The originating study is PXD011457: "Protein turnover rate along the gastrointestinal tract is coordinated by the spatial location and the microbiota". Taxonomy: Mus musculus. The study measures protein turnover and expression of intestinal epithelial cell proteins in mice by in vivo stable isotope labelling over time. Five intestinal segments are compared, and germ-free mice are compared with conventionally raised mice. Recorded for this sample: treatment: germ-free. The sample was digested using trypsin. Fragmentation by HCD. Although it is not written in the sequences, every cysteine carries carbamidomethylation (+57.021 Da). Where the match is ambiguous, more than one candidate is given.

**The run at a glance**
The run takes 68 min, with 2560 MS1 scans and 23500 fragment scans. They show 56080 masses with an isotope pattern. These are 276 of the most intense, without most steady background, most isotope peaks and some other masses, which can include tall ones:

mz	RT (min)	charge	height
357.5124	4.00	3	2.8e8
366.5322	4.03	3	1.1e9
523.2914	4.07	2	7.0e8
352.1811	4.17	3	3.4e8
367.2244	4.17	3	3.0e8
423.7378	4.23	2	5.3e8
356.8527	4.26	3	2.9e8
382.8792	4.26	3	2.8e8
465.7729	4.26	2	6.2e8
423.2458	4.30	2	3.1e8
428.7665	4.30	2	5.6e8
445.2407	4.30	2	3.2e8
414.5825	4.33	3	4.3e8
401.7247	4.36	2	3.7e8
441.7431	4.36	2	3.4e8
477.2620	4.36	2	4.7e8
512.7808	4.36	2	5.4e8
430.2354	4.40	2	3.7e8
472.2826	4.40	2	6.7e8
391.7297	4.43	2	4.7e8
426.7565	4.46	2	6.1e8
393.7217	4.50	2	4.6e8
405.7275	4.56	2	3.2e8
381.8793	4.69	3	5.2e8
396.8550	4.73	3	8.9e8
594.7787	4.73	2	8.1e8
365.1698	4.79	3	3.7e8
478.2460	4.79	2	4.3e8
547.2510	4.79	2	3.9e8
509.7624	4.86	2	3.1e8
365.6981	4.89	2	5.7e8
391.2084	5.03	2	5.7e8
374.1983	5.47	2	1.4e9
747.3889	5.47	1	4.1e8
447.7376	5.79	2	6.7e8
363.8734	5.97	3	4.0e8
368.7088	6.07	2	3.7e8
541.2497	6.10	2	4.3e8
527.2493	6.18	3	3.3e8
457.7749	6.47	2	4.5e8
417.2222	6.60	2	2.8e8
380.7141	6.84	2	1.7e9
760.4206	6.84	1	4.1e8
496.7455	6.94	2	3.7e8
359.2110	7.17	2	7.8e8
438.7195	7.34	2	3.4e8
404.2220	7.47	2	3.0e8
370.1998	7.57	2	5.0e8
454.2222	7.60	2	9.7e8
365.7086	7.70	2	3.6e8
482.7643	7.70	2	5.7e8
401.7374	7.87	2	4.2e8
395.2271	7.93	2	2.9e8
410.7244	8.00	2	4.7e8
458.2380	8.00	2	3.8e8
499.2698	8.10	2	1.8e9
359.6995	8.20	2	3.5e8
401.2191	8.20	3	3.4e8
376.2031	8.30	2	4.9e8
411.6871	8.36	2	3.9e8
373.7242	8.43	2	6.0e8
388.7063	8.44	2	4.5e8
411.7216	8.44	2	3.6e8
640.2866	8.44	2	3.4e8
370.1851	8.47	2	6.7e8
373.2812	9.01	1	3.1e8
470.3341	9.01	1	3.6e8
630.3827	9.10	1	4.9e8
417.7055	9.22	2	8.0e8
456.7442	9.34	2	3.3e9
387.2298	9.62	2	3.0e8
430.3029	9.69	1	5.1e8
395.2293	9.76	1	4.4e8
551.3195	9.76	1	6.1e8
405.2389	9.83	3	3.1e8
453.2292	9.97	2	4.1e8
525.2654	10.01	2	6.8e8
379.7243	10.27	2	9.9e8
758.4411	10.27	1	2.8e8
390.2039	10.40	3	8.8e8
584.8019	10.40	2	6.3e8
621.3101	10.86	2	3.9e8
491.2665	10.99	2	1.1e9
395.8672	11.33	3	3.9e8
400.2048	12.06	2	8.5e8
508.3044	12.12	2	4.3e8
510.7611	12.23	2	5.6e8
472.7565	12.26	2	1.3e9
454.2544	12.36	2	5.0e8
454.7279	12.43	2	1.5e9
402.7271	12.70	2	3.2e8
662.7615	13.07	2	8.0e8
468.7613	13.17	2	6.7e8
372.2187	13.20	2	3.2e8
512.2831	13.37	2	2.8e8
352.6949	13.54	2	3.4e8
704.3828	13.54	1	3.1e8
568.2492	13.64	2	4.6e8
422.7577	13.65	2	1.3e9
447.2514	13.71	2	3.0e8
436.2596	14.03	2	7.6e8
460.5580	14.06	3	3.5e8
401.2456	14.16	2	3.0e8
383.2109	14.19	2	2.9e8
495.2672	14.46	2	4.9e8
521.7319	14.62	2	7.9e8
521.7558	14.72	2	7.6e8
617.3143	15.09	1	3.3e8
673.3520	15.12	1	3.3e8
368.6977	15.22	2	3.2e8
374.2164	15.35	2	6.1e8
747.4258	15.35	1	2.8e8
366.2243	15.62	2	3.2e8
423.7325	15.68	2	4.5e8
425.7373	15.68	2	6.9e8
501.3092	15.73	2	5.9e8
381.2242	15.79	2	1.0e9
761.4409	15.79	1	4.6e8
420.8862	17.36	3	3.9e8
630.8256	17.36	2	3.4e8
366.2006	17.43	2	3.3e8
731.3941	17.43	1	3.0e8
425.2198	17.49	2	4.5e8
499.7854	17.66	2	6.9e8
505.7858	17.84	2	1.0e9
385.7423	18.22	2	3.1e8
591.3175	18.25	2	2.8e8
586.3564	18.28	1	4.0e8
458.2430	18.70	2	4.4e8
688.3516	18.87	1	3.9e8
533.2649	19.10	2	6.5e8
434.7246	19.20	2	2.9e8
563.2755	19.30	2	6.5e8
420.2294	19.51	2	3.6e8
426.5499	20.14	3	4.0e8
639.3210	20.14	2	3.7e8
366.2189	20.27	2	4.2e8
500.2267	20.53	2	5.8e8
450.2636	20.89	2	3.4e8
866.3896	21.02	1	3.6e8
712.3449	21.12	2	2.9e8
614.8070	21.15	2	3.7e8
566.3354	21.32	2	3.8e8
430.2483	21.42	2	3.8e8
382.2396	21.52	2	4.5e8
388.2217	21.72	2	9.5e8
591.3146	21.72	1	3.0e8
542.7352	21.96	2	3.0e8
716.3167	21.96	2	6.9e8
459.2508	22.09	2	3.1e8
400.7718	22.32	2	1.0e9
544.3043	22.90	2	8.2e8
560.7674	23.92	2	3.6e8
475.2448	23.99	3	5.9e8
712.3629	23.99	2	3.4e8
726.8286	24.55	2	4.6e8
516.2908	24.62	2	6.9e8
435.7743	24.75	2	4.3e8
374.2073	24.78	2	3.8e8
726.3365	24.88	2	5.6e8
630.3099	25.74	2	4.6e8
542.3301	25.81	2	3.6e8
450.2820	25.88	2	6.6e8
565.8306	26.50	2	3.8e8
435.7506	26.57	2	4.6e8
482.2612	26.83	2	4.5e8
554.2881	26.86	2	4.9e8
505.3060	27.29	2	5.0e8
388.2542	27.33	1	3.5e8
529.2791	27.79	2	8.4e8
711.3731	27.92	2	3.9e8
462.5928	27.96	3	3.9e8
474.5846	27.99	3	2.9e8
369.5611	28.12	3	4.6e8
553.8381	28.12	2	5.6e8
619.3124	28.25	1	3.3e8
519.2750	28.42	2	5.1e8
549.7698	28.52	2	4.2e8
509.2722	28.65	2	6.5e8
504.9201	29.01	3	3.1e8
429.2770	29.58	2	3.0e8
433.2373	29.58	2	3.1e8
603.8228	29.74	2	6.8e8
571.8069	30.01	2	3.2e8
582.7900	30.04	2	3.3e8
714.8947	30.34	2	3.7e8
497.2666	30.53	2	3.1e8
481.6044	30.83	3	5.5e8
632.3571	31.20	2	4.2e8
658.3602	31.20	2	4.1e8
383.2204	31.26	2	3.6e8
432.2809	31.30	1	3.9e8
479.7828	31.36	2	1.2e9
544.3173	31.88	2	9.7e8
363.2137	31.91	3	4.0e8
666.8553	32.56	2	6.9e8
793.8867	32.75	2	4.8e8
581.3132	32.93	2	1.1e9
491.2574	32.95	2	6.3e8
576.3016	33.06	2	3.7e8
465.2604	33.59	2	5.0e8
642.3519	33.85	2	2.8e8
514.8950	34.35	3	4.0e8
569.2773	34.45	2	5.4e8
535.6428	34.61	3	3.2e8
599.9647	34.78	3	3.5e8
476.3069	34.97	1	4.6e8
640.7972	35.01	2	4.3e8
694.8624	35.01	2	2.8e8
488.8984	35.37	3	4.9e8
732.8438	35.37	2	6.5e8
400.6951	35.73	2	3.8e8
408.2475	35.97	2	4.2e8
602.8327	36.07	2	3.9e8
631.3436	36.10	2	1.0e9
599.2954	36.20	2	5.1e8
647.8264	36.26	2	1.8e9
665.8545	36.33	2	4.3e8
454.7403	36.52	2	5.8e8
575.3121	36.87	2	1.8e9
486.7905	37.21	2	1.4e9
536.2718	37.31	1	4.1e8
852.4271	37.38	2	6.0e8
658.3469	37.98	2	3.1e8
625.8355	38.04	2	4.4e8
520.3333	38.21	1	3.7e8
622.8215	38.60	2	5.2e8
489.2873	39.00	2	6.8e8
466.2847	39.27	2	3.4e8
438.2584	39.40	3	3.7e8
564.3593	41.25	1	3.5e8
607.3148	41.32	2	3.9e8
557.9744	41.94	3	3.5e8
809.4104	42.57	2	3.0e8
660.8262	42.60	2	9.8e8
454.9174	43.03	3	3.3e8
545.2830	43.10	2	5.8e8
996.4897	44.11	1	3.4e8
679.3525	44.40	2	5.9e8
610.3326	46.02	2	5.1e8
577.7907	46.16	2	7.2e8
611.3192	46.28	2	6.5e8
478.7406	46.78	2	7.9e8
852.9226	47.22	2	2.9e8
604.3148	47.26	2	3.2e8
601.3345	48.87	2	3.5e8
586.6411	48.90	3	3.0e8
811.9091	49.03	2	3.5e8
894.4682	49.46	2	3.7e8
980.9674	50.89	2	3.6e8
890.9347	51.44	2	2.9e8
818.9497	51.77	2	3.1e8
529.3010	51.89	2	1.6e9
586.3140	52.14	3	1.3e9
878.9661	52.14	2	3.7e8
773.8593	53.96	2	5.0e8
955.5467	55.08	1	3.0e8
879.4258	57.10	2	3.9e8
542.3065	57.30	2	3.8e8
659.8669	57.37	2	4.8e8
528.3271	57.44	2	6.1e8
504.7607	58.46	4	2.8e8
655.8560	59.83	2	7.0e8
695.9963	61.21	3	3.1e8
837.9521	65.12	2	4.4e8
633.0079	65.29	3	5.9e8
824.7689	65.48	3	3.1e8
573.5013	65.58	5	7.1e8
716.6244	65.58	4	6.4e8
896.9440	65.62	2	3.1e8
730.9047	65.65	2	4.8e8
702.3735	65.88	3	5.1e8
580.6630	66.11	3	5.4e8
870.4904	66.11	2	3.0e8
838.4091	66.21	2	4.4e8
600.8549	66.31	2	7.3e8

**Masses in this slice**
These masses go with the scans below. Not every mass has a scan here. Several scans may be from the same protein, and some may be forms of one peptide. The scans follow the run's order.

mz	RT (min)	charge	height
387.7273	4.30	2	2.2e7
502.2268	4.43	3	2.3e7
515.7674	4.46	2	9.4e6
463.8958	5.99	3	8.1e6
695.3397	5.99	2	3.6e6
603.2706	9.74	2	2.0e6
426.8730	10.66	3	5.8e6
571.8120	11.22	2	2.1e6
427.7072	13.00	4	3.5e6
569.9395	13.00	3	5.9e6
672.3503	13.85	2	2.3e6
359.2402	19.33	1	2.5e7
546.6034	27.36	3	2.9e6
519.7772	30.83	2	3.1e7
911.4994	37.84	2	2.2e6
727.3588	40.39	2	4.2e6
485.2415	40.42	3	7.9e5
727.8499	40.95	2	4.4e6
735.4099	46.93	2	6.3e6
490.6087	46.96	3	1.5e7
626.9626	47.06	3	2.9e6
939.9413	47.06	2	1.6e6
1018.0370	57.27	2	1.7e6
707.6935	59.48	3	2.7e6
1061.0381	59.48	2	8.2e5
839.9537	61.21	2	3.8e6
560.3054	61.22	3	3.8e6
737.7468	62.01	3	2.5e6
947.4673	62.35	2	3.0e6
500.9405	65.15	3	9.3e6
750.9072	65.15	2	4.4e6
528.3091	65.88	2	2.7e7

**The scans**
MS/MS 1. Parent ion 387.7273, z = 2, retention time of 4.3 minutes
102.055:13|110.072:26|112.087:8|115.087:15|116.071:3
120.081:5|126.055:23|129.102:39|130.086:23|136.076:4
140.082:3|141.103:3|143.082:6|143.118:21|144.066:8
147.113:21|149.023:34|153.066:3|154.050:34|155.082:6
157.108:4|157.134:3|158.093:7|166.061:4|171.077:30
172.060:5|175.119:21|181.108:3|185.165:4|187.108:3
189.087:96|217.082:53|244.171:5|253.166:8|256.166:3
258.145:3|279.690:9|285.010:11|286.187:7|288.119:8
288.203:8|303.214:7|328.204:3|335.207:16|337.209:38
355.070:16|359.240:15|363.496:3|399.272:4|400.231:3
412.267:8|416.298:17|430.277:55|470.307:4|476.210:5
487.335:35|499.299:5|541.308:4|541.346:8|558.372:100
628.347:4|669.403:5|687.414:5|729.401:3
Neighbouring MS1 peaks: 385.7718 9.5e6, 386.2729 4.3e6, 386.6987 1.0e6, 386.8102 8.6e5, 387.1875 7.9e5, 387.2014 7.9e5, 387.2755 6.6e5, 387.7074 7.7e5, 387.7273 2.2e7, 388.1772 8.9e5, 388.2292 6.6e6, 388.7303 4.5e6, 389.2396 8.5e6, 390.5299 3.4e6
Matches:
  SEAALRK, firm
Source protein: MICOS complex subunit MIC13 (Micos13, Q8R404)
Labelled peaks: imm E at 102.06 | imm R-NH3 at 112.09 | int(AA-CO) at 115.09 | y1-H2O+ at 129.10 | y1-NH3+ at 130.09 | int(AA) at 143.08 | y1+ at 147.11 | a2+ at 189.09 | b2+ at 217.08 | y4++ at 244.17 | int(AAL) at 256.17 | y5++ at 279.69 | y2-NH3+ at 286.19 | b3+ at 288.12 | y2+ at 303.21 | y6-H2O++ at 335.21 | y3-NH3+ at 399.27 | int(AALR) at 412.27 | y3+ at 416.30 | y4-NH3+ at 470.31 | y4+ at 487.34 | y5-NH3+ at 541.35 | y5+ at 558.37 | b6+ at 628.35 | y6-H2O+ at 669.40 | y6+ at 687.41

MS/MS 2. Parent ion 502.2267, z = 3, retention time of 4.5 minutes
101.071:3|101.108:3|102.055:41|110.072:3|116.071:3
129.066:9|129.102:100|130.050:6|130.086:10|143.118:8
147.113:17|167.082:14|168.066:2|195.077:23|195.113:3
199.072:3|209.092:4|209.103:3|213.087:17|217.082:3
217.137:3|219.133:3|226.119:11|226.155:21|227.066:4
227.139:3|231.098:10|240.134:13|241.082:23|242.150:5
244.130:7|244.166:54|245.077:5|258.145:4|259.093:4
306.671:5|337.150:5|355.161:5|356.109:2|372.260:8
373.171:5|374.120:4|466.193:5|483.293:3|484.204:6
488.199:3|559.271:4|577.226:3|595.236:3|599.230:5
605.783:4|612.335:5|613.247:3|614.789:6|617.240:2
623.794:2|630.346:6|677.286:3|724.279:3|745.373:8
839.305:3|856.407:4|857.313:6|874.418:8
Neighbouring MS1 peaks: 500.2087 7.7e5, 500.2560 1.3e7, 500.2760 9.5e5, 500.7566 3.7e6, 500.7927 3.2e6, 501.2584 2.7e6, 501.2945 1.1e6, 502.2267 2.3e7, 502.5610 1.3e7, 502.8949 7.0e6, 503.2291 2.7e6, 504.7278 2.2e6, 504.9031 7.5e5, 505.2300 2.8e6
Matches:
  EEEDKEDEEKPK, firm
Source protein: Heat shock protein HSP 90-beta (Hsp90ab1, P11499)
Labelled peaks: imm K at 101.11 | a1+ at 102.06 | y1-H2O+ at 129.10 | y1-NH3+ at 130.09 | y1+ at 147.11 | int(ED-CO) at 217.08 | y2-H2O+ at 226.16 | int(ED-H2O) at 227.07 | y2-NH3+ at 227.14 | a2+ at 231.10 | int(KE-H2O) at 240.13 | b2-H2O+ at 241.08 | y4-H2O++ at 242.15 | int(DK) at 244.13 | y2+ at 244.17 | int(ED) at 245.08 | int(KE) at 258.15 | b2+ at 259.09 | y5-H2O++ at 306.67 | int(EDK-H2O) at 355.16 | int(EED-H2O) at 356.11 | y3+ at 372.26 | int(EDK) at 373.17 | int(EED) at 374.12 | y4-H2O+ at 483.29 | int(DKED) at 488.20 | y9++ at 559.27 | y5-H2O+ at 612.34 | b5-H2O+ at 613.25 | y10-H2O++ at 614.79 | y10++ at 623.79 | y5+ at 630.35 | y6+ at 745.37 | y7-H2O+ at 856.41 | b7-H2O+ at 857.31 | y7+ at 874.42

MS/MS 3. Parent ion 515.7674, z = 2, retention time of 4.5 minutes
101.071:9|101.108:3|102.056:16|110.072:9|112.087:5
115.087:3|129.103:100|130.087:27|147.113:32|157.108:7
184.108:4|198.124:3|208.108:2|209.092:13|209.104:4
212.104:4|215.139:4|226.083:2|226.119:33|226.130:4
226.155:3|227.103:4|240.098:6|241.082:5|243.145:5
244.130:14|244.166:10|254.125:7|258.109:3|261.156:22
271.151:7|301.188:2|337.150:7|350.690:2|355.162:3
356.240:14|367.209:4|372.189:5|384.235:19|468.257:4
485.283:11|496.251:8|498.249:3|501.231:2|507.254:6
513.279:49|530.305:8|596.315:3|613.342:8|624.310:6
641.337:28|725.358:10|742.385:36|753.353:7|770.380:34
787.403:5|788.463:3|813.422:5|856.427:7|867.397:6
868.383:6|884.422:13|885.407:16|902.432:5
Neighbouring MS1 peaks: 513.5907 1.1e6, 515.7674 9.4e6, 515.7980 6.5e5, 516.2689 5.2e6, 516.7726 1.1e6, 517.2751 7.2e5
Matches:
  RNLEQENK, firm
Source protein: Protein POF1B (Pof1b, Q8K4L4)
Labelled peaks: imm Q at 101.07 | imm K at 101.11 | imm E at 102.06 | imm R-NH3 at 112.09 | y1-H2O+ at 129.10 | y1-NH3+ at 130.09 | y1+ at 147.11 | int(EQ-H2O) at 240.10 | y2-H2O+ at 243.15 | y2-NH3+ at 244.13 | b2-NH3+ at 254.13 | int(EQ) at 258.11 | y2+ at 261.16 | b2+ at 271.15 | a3+ at 356.24 | b3-NH3+ at 367.21 | y3-H2O+ at 372.19 | b3+ at 384.24 | a4+ at 485.28 | b4-NH3+ at 496.25 | y4-NH3+ at 501.23 | parent-NH3++ at 507.25 | b4+ at 513.28 | a5+ at 613.34 | b5-NH3+ at 624.31 | b5+ at 641.34 | a6+ at 742.39 | b6-NH3+ at 753.35 | b6+ at 770.38 | a7+ at 856.43 | b7-NH3+ at 867.40 | b7+ at 884.42

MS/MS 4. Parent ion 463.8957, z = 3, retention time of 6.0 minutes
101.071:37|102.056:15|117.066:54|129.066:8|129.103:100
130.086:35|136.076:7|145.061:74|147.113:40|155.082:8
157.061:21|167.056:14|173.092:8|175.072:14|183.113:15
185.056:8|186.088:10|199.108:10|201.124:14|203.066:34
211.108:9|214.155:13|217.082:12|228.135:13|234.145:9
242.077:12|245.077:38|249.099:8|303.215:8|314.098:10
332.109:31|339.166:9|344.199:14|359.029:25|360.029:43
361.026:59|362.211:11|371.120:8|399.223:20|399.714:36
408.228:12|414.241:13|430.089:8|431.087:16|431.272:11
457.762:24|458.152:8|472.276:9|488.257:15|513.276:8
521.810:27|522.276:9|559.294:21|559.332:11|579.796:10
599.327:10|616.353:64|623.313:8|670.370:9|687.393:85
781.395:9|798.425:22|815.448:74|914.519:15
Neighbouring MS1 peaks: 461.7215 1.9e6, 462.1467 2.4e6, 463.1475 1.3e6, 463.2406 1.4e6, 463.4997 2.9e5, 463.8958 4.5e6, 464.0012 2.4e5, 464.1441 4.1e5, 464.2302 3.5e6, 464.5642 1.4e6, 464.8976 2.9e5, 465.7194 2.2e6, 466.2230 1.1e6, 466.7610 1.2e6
Matches:
  SGSDEVQAGQQRK, firm
Source protein: Complement C3 (C3, P01027)
Labelled peaks: imm Q at 101.07 | imm E at 102.06 | a2+ at 117.07 | int(AG) at 129.07 | y1-H2O+ at 129.10 | y1-NH3+ at 130.09 | b2+ at 145.06 | y1+ at 147.11 | int(SD-CO) at 175.07 | int(SD-H2O) at 185.06 | int(GQ) at 186.09 | int(SD) at 203.07 | int(DE-CO) at 217.08 | int(VQ) at 228.14 | int(DE) at 245.08 | y2+ at 303.22 | int(SDE-H2O) at 314.10 | int(SDE) at 332.11 | y6++ at 344.20 | y7-NH3++ at 399.71 | y7++ at 408.23 | y3-NH3+ at 414.24 | y3+ at 431.27 | y8++ at 457.76 | b5-H2O+ at 458.15 | y9-H2O++ at 513.28 | y4+ at 559.33 | y10++ at 579.80 | y5-NH3+ at 599.33 | y5+ at 616.35 | y11++ at 623.31 | y6-NH3+ at 670.37 | y6+ at 687.39 | y7-NH3+ at 798.43 | y7+ at 815.45 | y8+ at 914.52

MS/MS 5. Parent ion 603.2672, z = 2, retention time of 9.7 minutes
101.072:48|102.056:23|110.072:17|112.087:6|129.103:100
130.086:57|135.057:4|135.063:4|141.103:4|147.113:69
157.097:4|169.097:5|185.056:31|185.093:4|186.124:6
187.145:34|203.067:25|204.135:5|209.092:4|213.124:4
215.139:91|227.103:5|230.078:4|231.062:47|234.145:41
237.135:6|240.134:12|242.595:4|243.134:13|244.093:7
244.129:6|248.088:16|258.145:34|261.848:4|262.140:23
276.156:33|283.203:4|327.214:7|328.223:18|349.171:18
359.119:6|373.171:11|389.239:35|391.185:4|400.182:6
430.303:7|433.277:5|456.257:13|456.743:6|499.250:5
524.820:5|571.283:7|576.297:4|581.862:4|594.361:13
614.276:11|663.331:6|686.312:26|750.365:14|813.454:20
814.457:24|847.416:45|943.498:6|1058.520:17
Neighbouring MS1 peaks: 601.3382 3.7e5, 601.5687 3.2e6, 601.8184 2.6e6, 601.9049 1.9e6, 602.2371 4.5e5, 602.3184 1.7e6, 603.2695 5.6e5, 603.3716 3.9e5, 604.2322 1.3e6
Matches:
  DDQPSSGAVDSK, firm
Source protein: Rho GTPase-activating protein 18 (Arhgap18, Q8K0Q5)
Labelled peaks: imm Q at 101.07 | y1-H2O+ at 129.10 | y1-NH3+ at 130.09 | y1+ at 147.11 | a2+ at 203.07 | b2+ at 231.06 | y2+ at 234.15 | y3+ at 349.17 | b3+ at 359.12 | int(AVDS) at 373.17 | int(QPSS) at 400.18 | int(PSSGAV) at 499.25 | y6+ at 576.30 | y7+ at 663.33 | y8+ at 750.37 | y9+ at 847.42

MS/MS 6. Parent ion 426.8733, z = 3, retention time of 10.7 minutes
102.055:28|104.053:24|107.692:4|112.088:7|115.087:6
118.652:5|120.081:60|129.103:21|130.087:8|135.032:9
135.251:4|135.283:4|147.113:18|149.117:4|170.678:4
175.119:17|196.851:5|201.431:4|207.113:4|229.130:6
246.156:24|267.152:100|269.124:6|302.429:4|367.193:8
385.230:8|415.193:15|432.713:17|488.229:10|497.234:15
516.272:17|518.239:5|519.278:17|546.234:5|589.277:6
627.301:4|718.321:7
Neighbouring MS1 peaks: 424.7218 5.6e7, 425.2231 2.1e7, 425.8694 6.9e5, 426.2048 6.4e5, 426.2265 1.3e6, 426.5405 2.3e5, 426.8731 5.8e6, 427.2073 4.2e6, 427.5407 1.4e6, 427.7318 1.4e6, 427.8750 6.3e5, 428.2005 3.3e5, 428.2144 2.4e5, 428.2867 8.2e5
Matches:
  EREMAEMRAR, firm
Source protein: Prelamin-A/C (Lmna, P48678)
Labelled peaks: a1+ at 102.06 | imm M at 104.05 | imm R-NH3 at 112.09 | y1+ at 175.12 | y2-NH3+ at 229.13 | y2+ at 246.16 | y4++ at 267.15 | b2-NH3+ at 269.12 | y6++ at 367.19 | y3-NH3+ at 385.23 | b3+ at 415.19 | y7++ at 432.71 | y8-H2O++ at 488.23 | y8++ at 497.23 | y4-NH3+ at 516.27 | a4+ at 518.24 | b4+ at 546.23

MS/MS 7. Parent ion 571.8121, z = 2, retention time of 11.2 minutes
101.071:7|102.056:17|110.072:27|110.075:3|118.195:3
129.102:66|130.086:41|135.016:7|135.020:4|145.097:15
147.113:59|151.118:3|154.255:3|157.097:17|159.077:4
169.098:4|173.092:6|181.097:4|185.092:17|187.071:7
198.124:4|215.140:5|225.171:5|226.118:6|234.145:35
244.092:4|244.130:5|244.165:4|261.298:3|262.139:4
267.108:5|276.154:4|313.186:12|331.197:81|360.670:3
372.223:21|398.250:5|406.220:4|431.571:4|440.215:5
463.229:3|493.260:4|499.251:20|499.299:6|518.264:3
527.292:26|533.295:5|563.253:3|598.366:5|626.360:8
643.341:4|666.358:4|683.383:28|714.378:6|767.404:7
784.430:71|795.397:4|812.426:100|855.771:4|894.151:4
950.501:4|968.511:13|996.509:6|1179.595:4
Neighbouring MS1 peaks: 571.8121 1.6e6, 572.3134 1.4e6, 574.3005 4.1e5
Matches:
  RIQEVGEPSK, firm
Source protein: Translocation protein SEC62 (Sec62, Q8BU14)
Labelled peaks: imm Q at 101.07 | imm E at 102.06 | y1-H2O+ at 129.10 | y1-NH3+ at 130.09 | y1+ at 147.11 | int(VG) at 157.10 | int(GE-CO) at 159.08 | int(PS) at 185.09 | int(GE) at 187.07 | y2+ at 234.15 | y3-H2O+ at 313.19 | y3+ at 331.20 | b3+ at 398.25 | y5-H2O+ at 499.25 | a4+ at 499.30 | b4+ at 527.29 | a5+ at 598.37 | b5+ at 626.36 | b6-NH3+ at 666.36 | b6+ at 683.38 | a7+ at 784.43 | b7-NH3+ at 795.40 | b7+ at 812.43 | y9-H2O+ at 968.51 | b9+ at 996.51

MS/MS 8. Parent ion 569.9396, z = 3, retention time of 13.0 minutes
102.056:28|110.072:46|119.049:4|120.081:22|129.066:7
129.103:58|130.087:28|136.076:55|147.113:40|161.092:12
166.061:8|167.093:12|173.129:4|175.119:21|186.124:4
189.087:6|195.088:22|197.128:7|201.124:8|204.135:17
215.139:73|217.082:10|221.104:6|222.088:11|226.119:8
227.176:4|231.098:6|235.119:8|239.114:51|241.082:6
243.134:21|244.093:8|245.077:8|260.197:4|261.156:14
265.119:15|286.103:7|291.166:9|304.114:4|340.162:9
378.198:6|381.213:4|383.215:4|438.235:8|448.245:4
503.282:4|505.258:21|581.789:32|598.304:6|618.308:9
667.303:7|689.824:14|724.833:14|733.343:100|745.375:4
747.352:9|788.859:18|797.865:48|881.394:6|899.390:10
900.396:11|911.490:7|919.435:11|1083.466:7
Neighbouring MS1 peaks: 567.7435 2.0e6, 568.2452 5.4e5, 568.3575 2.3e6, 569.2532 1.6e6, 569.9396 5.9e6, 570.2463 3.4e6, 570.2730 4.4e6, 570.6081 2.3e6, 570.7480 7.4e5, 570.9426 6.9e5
Matches:
  LESSESRSSFSQHAR, firm
Source protein: Prelamin-A/C (Lmna, P48678)
Labelled peaks: imm E at 102.06 | imm H at 110.07 | imm F at 120.08 | y1+ at 175.12 | int(ES-CO) at 189.09 | a2+ at 215.14 | int(ES) at 217.08 | b2+ at 243.13 | int(ESS-H2O) at 286.10 | int(ESS) at 304.11 | y3+ at 383.22 | y10++ at 581.79 | y5+ at 598.30 | y12++ at 689.82 | y13-NH3++ at 724.83 | y13++ at 733.34 | y6+ at 745.38 | y14-H2O++ at 788.86 | y14++ at 797.87 | y8+ at 919.44

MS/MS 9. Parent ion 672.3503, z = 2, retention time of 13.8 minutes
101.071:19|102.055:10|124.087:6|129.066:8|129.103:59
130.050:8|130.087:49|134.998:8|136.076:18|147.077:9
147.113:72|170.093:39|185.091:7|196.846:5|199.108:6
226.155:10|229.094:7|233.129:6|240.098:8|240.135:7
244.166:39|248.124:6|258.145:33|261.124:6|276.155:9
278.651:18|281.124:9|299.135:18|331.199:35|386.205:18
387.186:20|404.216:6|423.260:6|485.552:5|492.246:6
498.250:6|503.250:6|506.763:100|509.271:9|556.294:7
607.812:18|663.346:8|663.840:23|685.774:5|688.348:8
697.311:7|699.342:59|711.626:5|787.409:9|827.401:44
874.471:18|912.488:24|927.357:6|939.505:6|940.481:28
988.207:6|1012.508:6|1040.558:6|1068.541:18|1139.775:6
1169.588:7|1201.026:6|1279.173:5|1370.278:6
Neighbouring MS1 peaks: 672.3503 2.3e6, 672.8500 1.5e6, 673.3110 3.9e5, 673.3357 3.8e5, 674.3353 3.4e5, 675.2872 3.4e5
Matches:
  EQRAVDQLQEK, good
Source protein: Pleckstrin homology-like domain family B member 1 (Phldb1, Q6PDH0)
Labelled peaks: imm Q at 101.07 | a1+ at 102.06 | y1-H2O+ at 129.10 | y1-NH3+ at 130.09 | y1+ at 147.11 | b2-H2O+ at 240.10 | y2-H2O+ at 258.15 | y2+ at 276.16 | y3-H2O+ at 386.21 | y3-NH3+ at 387.19 | y3+ at 404.22 | parent-H2O++ at 663.35 | parent-NH3++ at 663.84 | b6+ at 699.34 | b7+ at 827.40 | a8+ at 912.49 | b8+ at 940.48 | b9+ at 1068.54

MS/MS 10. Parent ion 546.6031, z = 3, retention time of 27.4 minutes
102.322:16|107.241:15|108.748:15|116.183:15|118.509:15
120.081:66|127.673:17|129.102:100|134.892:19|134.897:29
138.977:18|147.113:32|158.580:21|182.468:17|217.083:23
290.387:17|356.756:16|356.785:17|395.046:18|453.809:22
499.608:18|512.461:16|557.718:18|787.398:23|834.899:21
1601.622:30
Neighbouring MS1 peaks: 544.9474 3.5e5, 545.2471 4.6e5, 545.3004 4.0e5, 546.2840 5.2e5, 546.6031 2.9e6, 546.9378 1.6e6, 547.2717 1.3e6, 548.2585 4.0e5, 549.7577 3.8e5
Matches: unidentified

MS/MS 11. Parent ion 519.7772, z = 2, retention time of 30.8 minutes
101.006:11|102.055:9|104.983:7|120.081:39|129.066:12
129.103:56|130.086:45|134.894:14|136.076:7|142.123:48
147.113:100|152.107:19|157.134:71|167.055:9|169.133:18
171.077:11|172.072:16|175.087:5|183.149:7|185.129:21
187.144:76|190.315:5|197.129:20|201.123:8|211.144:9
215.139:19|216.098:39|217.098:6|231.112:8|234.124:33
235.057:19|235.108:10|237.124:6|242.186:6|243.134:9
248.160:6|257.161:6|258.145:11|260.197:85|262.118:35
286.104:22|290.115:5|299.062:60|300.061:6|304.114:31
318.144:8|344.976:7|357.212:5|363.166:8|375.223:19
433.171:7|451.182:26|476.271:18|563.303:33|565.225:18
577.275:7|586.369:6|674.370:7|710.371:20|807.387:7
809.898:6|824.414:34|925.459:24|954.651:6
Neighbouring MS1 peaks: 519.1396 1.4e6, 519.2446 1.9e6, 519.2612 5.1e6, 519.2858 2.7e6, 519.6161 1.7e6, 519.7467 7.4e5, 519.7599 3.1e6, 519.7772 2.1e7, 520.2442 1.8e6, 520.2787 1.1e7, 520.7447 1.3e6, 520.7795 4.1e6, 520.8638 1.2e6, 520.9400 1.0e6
Matches:
  ITNFSTDIK, firm
Source protein: Plastin-2 (Lcp1, Q61233)
Labelled peaks: imm F at 120.08 | y1-H2O+ at 129.10 | y1-NH3+ at 130.09 | y1+ at 147.11 | a2+ at 187.14 | b2-H2O+ at 197.13 | b2+ at 215.14 | int(TN) at 216.10 | int(FS-H2O) at 217.10 | int(NF-CO) at 234.12 | int(FS) at 235.11 | y2-H2O+ at 242.19 | y2+ at 260.20 | int(NF) at 262.12 | int(STD-H2O) at 286.10 | int(STD) at 304.11 | y3-H2O+ at 357.21 | int(TNF) at 363.17 | y3+ at 375.22 | int(FSTD) at 451.18 | y4+ at 476.27 | y5+ at 563.30 | y6+ at 710.37 | y7-NH3+ at 807.39 | y7+ at 824.41 | y8+ at 925.46

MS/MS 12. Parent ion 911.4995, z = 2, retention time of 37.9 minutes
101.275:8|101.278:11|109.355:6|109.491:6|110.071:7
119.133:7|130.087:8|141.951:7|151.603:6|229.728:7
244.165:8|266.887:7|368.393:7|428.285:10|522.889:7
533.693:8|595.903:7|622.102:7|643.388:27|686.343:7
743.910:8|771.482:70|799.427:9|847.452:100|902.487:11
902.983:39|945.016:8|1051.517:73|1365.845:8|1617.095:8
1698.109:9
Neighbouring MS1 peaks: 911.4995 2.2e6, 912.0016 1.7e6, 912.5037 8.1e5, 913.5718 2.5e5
Matches:
  RTLEGELHDLRGQVAK, tentative
Source protein: Prelamin-A/C (Lmna, P48678), if the peptide is right
Labelled peaks: imm H at 110.07 | y1-NH3+ at 130.09 | b6+ at 686.34 | y7+ at 771.48 | b7+ at 799.43 | parent-H2O++ at 902.49 | parent-NH3++ at 902.98 | b9+ at 1051.52

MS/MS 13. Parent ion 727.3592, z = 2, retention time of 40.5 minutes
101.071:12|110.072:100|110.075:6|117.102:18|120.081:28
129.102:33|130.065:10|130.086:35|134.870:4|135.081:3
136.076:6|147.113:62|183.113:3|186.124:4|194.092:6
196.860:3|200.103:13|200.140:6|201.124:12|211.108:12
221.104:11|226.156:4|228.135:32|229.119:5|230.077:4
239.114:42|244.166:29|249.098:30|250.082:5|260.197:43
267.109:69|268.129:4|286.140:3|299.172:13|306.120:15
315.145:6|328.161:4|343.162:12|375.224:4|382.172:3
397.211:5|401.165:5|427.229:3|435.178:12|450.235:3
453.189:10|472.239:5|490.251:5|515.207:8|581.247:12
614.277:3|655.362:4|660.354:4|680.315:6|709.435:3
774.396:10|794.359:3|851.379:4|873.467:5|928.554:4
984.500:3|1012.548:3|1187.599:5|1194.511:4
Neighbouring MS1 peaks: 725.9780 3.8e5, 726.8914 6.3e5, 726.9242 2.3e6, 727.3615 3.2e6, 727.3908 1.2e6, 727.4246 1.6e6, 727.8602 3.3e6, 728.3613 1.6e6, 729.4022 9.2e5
Matches:
  HEWQVNGLDDIK, firm
Source protein: Cofilin-2 (Cfl2, P45591)
Labelled peaks: imm Q at 101.07 | imm H at 110.07 | y1-H2O+ at 129.10 | y1-NH3+ at 130.09 | y1+ at 147.11 | int(QV-CO) at 200.14 | int(LD-CO) at 201.12 | int(QV) at 228.14 | int(LD) at 229.12 | a2+ at 239.11 | b2-H2O+ at 249.10 | y2+ at 260.20 | b2+ at 267.11 | int(GLD) at 286.14 | int(WQ) at 315.15 | y3+ at 375.22 | int(GLDD) at 401.17 | b3-H2O+ at 435.18 | b3+ at 453.19 | y4-H2O+ at 472.24 | y4+ at 490.25 | b4+ at 581.25 | y6+ at 660.35 | b5+ at 680.32 | y7+ at 774.40 | b6+ at 794.36 | b7+ at 851.38 | y8+ at 873.47 | y9-NH3+ at 984.50 | y10+ at 1187.60 | b10+ at 1194.51

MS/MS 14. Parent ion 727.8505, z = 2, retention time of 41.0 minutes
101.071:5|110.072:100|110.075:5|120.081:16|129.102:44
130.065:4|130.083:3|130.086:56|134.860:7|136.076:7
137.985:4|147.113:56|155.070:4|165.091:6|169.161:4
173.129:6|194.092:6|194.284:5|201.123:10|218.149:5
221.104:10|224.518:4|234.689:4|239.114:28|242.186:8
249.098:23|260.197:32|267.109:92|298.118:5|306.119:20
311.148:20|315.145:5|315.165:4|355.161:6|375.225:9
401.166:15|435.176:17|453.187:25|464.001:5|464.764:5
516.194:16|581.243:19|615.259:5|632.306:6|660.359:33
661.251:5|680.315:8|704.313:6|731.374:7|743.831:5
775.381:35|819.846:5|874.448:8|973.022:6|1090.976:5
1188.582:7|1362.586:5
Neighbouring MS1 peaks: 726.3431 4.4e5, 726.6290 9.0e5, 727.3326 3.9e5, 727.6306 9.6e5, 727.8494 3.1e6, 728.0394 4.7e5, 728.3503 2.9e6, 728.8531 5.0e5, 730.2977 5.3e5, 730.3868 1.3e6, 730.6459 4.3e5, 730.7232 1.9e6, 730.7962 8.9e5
Against scan 13, this peptide measures about 0.98 Da heavier. Shared peaks include scan 13's b2+, b3+, b4+, b5+, y1+, y2+, y3+ and y6+. Shifted by that mass: scan 13's y7+ to 775.38, y8+ to 874.45, y10+ to 1188.58.
Matches:
  HEWQVN(deam)GLDDIK, firm
Source protein: Cofilin-2 (Cfl2, P45591)
Labelled peaks: imm Q at 101.07 | imm H at 110.07 | y1-H2O+ at 129.10 | y1-NH3+ at 130.09 | y1+ at 147.11 | a2+ at 239.11 | y2-H2O+ at 242.19 | b2-H2O+ at 249.10 | y2+ at 260.20 | b2+ at 267.11 | int(WQ) at 315.15 | y3+ at 375.23 | int(N(deam)GLD) at 401.17 | b3-H2O+ at 435.18 | b3+ at 453.19 | b4+ at 581.24 | y6+ at 660.36 | b5+ at 680.32 | y7+ at 775.38 | y8+ at 874.45 | y10+ at 1188.58

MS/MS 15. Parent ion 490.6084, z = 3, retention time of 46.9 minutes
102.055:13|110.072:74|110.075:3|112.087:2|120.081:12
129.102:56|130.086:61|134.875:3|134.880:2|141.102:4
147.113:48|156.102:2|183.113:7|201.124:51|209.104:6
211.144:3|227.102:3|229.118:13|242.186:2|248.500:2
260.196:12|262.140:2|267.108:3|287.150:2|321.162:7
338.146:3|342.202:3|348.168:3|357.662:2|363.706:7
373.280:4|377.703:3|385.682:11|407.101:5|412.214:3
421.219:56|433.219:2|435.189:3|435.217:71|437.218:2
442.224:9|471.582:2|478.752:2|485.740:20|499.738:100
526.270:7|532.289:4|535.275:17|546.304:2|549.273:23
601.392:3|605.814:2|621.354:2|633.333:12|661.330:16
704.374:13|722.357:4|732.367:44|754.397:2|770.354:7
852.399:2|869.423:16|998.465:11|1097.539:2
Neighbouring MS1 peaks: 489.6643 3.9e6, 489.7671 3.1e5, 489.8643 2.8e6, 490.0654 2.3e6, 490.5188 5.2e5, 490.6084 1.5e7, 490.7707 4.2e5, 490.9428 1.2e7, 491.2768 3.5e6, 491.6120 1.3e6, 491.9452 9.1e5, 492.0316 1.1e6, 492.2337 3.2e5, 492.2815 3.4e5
Matches:
  DLFREAHEVILK, firm
Source protein: Glutathione S-transferase theta-1 (Gstt1, Q64471)
Labelled peaks: imm E at 102.06 | imm H at 110.07 | imm R-NH3 at 112.09 | imm F at 120.08 | y1-H2O+ at 129.10 | y1-NH3+ at 130.09 | y1+ at 147.11 | a2+ at 201.12 | int(AH) at 209.10 | b2+ at 229.12 | y2-H2O+ at 242.19 | y2+ at 260.20 | int(HE) at 267.11 | int(EAH) at 338.15 | int(EVI) at 342.20 | y3+ at 373.28 | int(FRE) at 433.22 | b7++ at 435.22 | int(AHEV) at 437.22 | b8++ at 499.74 | b4+ at 532.29 | int(LFRE) at 546.30 | b9++ at 549.27 | y5+ at 601.39 | b10++ at 605.81 | y10++ at 621.35 | a5+ at 633.33 | b5+ at 661.33 | a6+ at 704.37 | b6+ at 732.37 | b7-NH3+ at 852.40 | b7+ at 869.42 | b8+ at 998.47 | b9+ at 1097.54

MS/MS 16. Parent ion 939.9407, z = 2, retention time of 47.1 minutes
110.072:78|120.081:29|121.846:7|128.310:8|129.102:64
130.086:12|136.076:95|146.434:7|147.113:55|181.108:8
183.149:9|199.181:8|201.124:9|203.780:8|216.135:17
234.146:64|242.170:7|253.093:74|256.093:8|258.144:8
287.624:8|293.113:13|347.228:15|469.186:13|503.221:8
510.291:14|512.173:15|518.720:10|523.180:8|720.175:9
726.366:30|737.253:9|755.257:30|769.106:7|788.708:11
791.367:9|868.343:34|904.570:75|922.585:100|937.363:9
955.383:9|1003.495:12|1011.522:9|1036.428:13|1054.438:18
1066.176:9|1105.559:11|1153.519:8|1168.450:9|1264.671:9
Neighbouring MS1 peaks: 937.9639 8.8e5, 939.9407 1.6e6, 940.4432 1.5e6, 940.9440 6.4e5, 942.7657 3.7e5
Matches:
  HDSGDQDISVVSEYISK, firm
Source protein: 5'-nucleotidase (Nt5e, Q61503)
Labelled peaks: imm H at 110.07 | y1-H2O+ at 129.10 | y1-NH3+ at 130.09 | imm Y at 136.08 | y1+ at 147.11 | int(IS) at 201.12 | y2-H2O+ at 216.14 | y2+ at 234.15 | b2+ at 253.09 | int(EY) at 293.11 | y3+ at 347.23 | b9-H2O++ at 469.19 | y4+ at 510.29 | b5+ at 512.17 | b10-H2O++ at 518.72 | y6+ at 726.37 | b7-H2O+ at 737.25 | b7+ at 755.26 | b8+ at 868.34 | b9-H2O+ at 937.36 | b9+ at 955.38 | b10-H2O+ at 1036.43 | b10+ at 1054.44 | b11+ at 1153.52

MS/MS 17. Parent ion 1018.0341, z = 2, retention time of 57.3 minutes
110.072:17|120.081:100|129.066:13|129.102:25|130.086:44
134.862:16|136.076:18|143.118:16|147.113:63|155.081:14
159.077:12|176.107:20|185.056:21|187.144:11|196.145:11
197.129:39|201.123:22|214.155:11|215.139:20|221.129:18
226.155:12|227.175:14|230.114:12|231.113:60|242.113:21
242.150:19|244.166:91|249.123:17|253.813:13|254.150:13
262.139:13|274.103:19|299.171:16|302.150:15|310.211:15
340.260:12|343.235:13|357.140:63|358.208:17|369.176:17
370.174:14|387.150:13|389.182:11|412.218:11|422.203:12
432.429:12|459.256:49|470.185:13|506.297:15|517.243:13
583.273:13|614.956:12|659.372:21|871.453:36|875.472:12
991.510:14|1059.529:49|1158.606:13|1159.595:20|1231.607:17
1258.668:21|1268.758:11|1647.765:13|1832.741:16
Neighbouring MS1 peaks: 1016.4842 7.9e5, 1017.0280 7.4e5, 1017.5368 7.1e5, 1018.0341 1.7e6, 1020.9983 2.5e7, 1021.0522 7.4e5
Matches: unknown

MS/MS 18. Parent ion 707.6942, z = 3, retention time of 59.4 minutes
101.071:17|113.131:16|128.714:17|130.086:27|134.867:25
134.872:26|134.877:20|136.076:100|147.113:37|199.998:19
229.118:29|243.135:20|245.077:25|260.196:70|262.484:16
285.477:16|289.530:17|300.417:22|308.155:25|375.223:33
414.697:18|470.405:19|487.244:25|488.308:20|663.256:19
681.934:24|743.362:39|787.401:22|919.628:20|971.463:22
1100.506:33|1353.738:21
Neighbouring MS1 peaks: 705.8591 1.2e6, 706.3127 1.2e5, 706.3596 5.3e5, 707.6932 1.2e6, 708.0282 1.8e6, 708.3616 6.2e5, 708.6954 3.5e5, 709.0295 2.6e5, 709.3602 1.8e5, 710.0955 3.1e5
Matches:
  ARMQQQLDEYQELLDIK, firm
Source protein: Prelamin-A/C (Lmna, P48678)
Labelled peaks: imm Q at 101.07 | y1-NH3+ at 130.09 | imm Y at 136.08 | y1+ at 147.11 | int(LD) at 229.12 | int(EL) at 243.14 | int(DE) at 245.08 | y2+ at 260.20 | b5++ at 308.16 | y3+ at 375.22 | b4+ at 487.24 | y4+ at 488.31 | b6+ at 743.36 | b8+ at 971.46 | b9+ at 1100.51

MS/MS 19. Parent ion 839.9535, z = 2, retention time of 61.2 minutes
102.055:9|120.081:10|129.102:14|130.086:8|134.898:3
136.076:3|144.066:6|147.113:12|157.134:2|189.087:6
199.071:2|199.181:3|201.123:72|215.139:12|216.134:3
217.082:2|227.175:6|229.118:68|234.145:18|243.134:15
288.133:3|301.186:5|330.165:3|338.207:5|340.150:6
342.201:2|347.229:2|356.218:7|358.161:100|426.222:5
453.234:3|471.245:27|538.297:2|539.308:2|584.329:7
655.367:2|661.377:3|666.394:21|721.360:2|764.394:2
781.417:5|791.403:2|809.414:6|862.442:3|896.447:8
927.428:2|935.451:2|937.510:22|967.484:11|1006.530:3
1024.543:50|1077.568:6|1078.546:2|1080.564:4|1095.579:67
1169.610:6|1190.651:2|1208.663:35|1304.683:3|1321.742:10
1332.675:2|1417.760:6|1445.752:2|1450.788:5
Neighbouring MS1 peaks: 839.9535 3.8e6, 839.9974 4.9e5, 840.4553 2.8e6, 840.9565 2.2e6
Matches:
  DLELLASGVDRYISK, firm
Source protein: Complement C3 (C3, P01027)
Labelled peaks: imm E at 102.06 | y1-H2O+ at 129.10 | y1-NH3+ at 130.09 | imm Y at 136.08 | y1+ at 147.11 | int(LL-CO) at 199.18 | a2+ at 201.12 | int(LE-CO) at 215.14 | y2-H2O+ at 216.13 | int(LL) at 227.18 | b2+ at 229.12 | y2+ at 234.15 | int(LE) at 243.13 | a3+ at 330.17 | int(LEL-H2O) at 338.21 | b3-H2O+ at 340.15 | y3+ at 347.23 | int(LEL) at 356.22 | b3+ at 358.16 | b4-H2O+ at 453.23 | b4+ at 471.25 | b5+ at 584.33 | b6+ at 655.37 | y12++ at 661.38 | y5+ at 666.39 | y6-NH3+ at 764.39 | y6+ at 781.42 | y8+ at 937.51 | y9-H2O+ at 1006.53 | y9+ at 1024.54 | y10-H2O+ at 1077.57 | y10-NH3+ at 1078.55 | y10+ at 1095.58 | b11+ at 1169.61 | y11-H2O+ at 1190.65 | y11+ at 1208.66 | a12+ at 1304.68 | y12+ at 1321.74 | b12+ at 1332.68 | a13+ at 1417.76 | b13+ at 1445.75 | y13+ at 1450.79

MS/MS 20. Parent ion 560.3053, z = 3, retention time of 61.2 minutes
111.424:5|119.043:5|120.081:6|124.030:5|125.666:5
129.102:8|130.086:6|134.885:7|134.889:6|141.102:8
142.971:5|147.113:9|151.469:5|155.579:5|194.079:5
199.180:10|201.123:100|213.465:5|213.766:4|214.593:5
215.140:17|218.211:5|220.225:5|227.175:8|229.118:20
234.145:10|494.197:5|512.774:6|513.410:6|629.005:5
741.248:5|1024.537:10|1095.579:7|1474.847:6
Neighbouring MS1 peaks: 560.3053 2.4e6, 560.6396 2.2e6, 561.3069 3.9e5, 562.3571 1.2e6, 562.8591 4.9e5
The same neutral mass as scan 19, in a different charge state and at about the same time. Shared peaks include scan 19's b2+, y1+, y2+, y9+ and y10+.
Matches:
  DLELLASGVDRYISK, good
Source protein: Complement C3 (C3, P01027)
Labelled peaks: y1-H2O+ at 129.10 | y1-NH3+ at 130.09 | y1+ at 147.11 | int(LL-CO) at 199.18 | a2+ at 201.12 | int(LL) at 227.18 | b2+ at 229.12 | y2+ at 234.15 | y9++ at 512.77 | y9+ at 1024.54 | y10+ at 1095.58

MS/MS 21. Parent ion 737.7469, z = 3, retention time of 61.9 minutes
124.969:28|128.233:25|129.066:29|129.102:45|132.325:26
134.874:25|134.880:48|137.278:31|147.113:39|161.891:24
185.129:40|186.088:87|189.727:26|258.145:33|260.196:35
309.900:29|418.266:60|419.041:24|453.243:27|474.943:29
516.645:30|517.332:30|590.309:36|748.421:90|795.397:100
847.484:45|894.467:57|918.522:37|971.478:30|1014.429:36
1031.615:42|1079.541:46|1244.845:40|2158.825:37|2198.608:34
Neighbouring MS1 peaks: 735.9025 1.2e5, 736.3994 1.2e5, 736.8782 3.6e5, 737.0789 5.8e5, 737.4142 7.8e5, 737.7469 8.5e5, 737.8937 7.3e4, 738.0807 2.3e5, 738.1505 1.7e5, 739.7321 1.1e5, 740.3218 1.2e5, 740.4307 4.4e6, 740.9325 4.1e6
Matches: no peptide assigned

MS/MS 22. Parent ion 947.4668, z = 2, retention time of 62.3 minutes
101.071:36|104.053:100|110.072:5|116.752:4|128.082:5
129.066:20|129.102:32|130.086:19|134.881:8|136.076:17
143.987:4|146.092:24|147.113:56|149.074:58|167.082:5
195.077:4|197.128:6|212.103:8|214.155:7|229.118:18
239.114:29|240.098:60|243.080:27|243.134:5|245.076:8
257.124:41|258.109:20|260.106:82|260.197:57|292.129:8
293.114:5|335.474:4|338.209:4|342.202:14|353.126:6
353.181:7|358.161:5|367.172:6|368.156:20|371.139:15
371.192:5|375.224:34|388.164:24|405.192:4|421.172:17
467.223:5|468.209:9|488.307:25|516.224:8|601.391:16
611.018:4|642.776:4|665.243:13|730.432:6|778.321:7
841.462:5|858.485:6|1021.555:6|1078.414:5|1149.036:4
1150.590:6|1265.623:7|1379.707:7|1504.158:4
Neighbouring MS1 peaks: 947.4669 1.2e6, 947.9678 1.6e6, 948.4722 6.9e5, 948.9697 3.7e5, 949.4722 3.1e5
Compared with scan 18, this peptide measures about 227.14 Da lighter. Shared peaks include scan 18's y1+, y2+, y3+ and y4+. Moved by the same mass: scan 18's b4+ to 260.11 (b2+ here), b6+ to 516.22 (b4+ here).
Matches:
  MQQQLDEYQELLDIK, firm
Source protein: Prelamin-A/C (Lmna, P48678)
Labelled peaks: imm Q at 101.07 | imm M at 104.05 | y1-H2O+ at 129.10 | y1-NH3+ at 130.09 | imm Y at 136.08 | y1+ at 147.11 | int(LD) at 229.12 | int(QE-H2O) at 240.10 | b2-NH3+ at 243.08 | int(EL) at 243.13 | int(DE) at 245.08 | int(QQ) at 257.12 | int(QE) at 258.11 | b2+ at 260.11 | y2+ at 260.20 | int(YQ) at 292.13 | int(EY) at 293.11 | int(LLD) at 342.20 | int(QEL-H2O) at 353.18 | int(LDE) at 358.16 | b3-NH3+ at 371.14 | int(QEL) at 371.19 | y3+ at 375.22 | b3+ at 388.16 | int(EYQ) at 421.17 | y4+ at 488.31 | b4+ at 516.22 | y5+ at 601.39 | y6+ at 730.43 | y7-NH3+ at 841.46 | y7+ at 858.49 | y8+ at 1021.56 | y9+ at 1150.59 | y10+ at 1265.62

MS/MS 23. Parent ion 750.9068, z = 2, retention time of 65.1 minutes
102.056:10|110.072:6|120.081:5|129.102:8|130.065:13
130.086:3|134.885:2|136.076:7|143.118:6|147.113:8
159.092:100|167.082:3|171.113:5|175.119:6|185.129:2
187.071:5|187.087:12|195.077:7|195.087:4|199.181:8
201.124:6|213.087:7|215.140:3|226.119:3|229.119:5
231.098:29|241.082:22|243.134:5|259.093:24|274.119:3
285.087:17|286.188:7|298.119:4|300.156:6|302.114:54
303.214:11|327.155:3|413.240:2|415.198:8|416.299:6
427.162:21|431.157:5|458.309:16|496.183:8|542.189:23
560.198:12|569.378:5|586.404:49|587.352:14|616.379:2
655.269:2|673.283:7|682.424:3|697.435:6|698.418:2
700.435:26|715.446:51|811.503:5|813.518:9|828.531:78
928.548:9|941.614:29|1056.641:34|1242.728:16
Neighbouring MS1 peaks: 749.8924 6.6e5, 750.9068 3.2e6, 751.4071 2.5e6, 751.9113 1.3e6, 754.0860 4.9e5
Matches:
  EEWDIIEGLIRK, firm
Source protein: 2,4-dienoyl-CoA reductase [(3E)-enoyl-CoA-producing], mitochondrial (Decr1, Q9CQ62)
Labelled peaks: a1+ at 102.06 | y1-H2O+ at 129.10 | y1-NH3+ at 130.09 | int(GL-CO) at 143.12 | y1+ at 147.11 | imm W at 159.09 | int(GL) at 171.11 | int(EG) at 187.07 | int(DI-CO) at 201.12 | int(IE-CO) at 215.14 | int(DI) at 229.12 | a2+ at 231.10 | b2-H2O+ at 241.08 | int(IE) at 243.13 | b2+ at 259.09 | int(WD-CO) at 274.12 | y2-NH3+ at 286.19 | int(IEG) at 300.16 | int(WD) at 302.11 | y2+ at 303.21 | int(IIEG) at 413.24 | int(WDI) at 415.20 | y3+ at 416.30 | b3-H2O+ at 427.16 | int(EWD) at 431.16 | b4-H2O+ at 542.19 | b4+ at 560.20 | y5-NH3+ at 569.38 | y5+ at 586.40 | b5-H2O+ at 655.27 | b5+ at 673.28 | y6-H2O+ at 697.44 | y6-NH3+ at 698.42 | y6+ at 715.45 | y7-NH3+ at 811.50 | y7+ at 828.53 | y8+ at 941.61 | y9+ at 1056.64 | y10+ at 1242.73

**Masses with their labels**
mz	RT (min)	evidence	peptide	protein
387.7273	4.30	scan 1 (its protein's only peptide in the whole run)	SEAALRK	Micos13 (rests on one peptide)
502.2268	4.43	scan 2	EEEDKEDEEKPK	Hsp90ab1
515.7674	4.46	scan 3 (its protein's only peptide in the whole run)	RNLEQENK	Pof1b (rests on one peptide)
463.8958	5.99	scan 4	SGSDEVQAGQQRK	C3
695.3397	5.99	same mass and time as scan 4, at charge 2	SGSDEVQAGQQRK	C3
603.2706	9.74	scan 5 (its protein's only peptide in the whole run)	DDQPSSGAVDSK	Arhgap18 (rests on one peptide)
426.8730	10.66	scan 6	EREMAEMRAR	Lmna
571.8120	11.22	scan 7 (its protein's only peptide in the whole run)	RIQEVGEPSK	Sec62 (rests on one peptide)
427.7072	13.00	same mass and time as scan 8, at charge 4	LESSESRSSFSQHAR	Lmna
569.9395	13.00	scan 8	LESSESRSSFSQHAR	Lmna
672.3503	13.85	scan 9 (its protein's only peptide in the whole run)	EQRAVDQLQEK	Phldb1 (rests on one peptide)
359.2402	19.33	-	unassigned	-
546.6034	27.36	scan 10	unassigned	-
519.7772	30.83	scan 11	ITNFSTDIK	Lcp1
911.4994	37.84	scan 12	RTLEGELHDLRGQVAK (uncertain)	Lmna, if the peptide is right
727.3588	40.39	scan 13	HEWQVNGLDDIK	Cfl2
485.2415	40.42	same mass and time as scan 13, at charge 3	HEWQVNGLDDIK	Cfl2
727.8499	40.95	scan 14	HEWQVN(deam)GLDDIK	Cfl2
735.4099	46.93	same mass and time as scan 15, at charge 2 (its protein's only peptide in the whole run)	DLFREAHEVILK	Gstt1 (rests on one peptide)
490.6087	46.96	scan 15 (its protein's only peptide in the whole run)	DLFREAHEVILK	Gstt1 (rests on one peptide)
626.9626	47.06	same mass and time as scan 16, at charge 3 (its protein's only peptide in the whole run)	HDSGDQDISVVSEYISK	Nt5e (rests on one peptide)
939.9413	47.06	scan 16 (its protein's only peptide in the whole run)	HDSGDQDISVVSEYISK	Nt5e (rests on one peptide)
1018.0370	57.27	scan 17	unassigned	-
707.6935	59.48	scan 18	ARMQQQLDEYQELLDIK	Lmna
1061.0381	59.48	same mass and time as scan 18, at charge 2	ARMQQQLDEYQELLDIK	Lmna
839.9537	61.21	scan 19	DLELLASGVDRYISK	C3
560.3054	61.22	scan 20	DLELLASGVDRYISK	C3
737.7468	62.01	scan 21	unassigned	-
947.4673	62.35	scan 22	MQQQLDEYQELLDIK	Lmna
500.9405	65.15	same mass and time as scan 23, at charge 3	EEWDIIEGLIRK	Decr1
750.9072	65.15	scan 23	EEWDIIEGLIRK	Decr1
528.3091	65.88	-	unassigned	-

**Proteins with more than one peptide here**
- Scans 4, 19 and 20: 2 peptides of Complement C3 (C3, P01027). These scans cover residues 1417-1431 and 1571-1583 of its 1663 residues.
- Scans 6, 8, 18 and 22: 4 peptides of Prelamin-A/C (Lmna, P48678). These scans cover residues 342-366 and 421-435 of its 665 residues. Scan 12 may belong here too.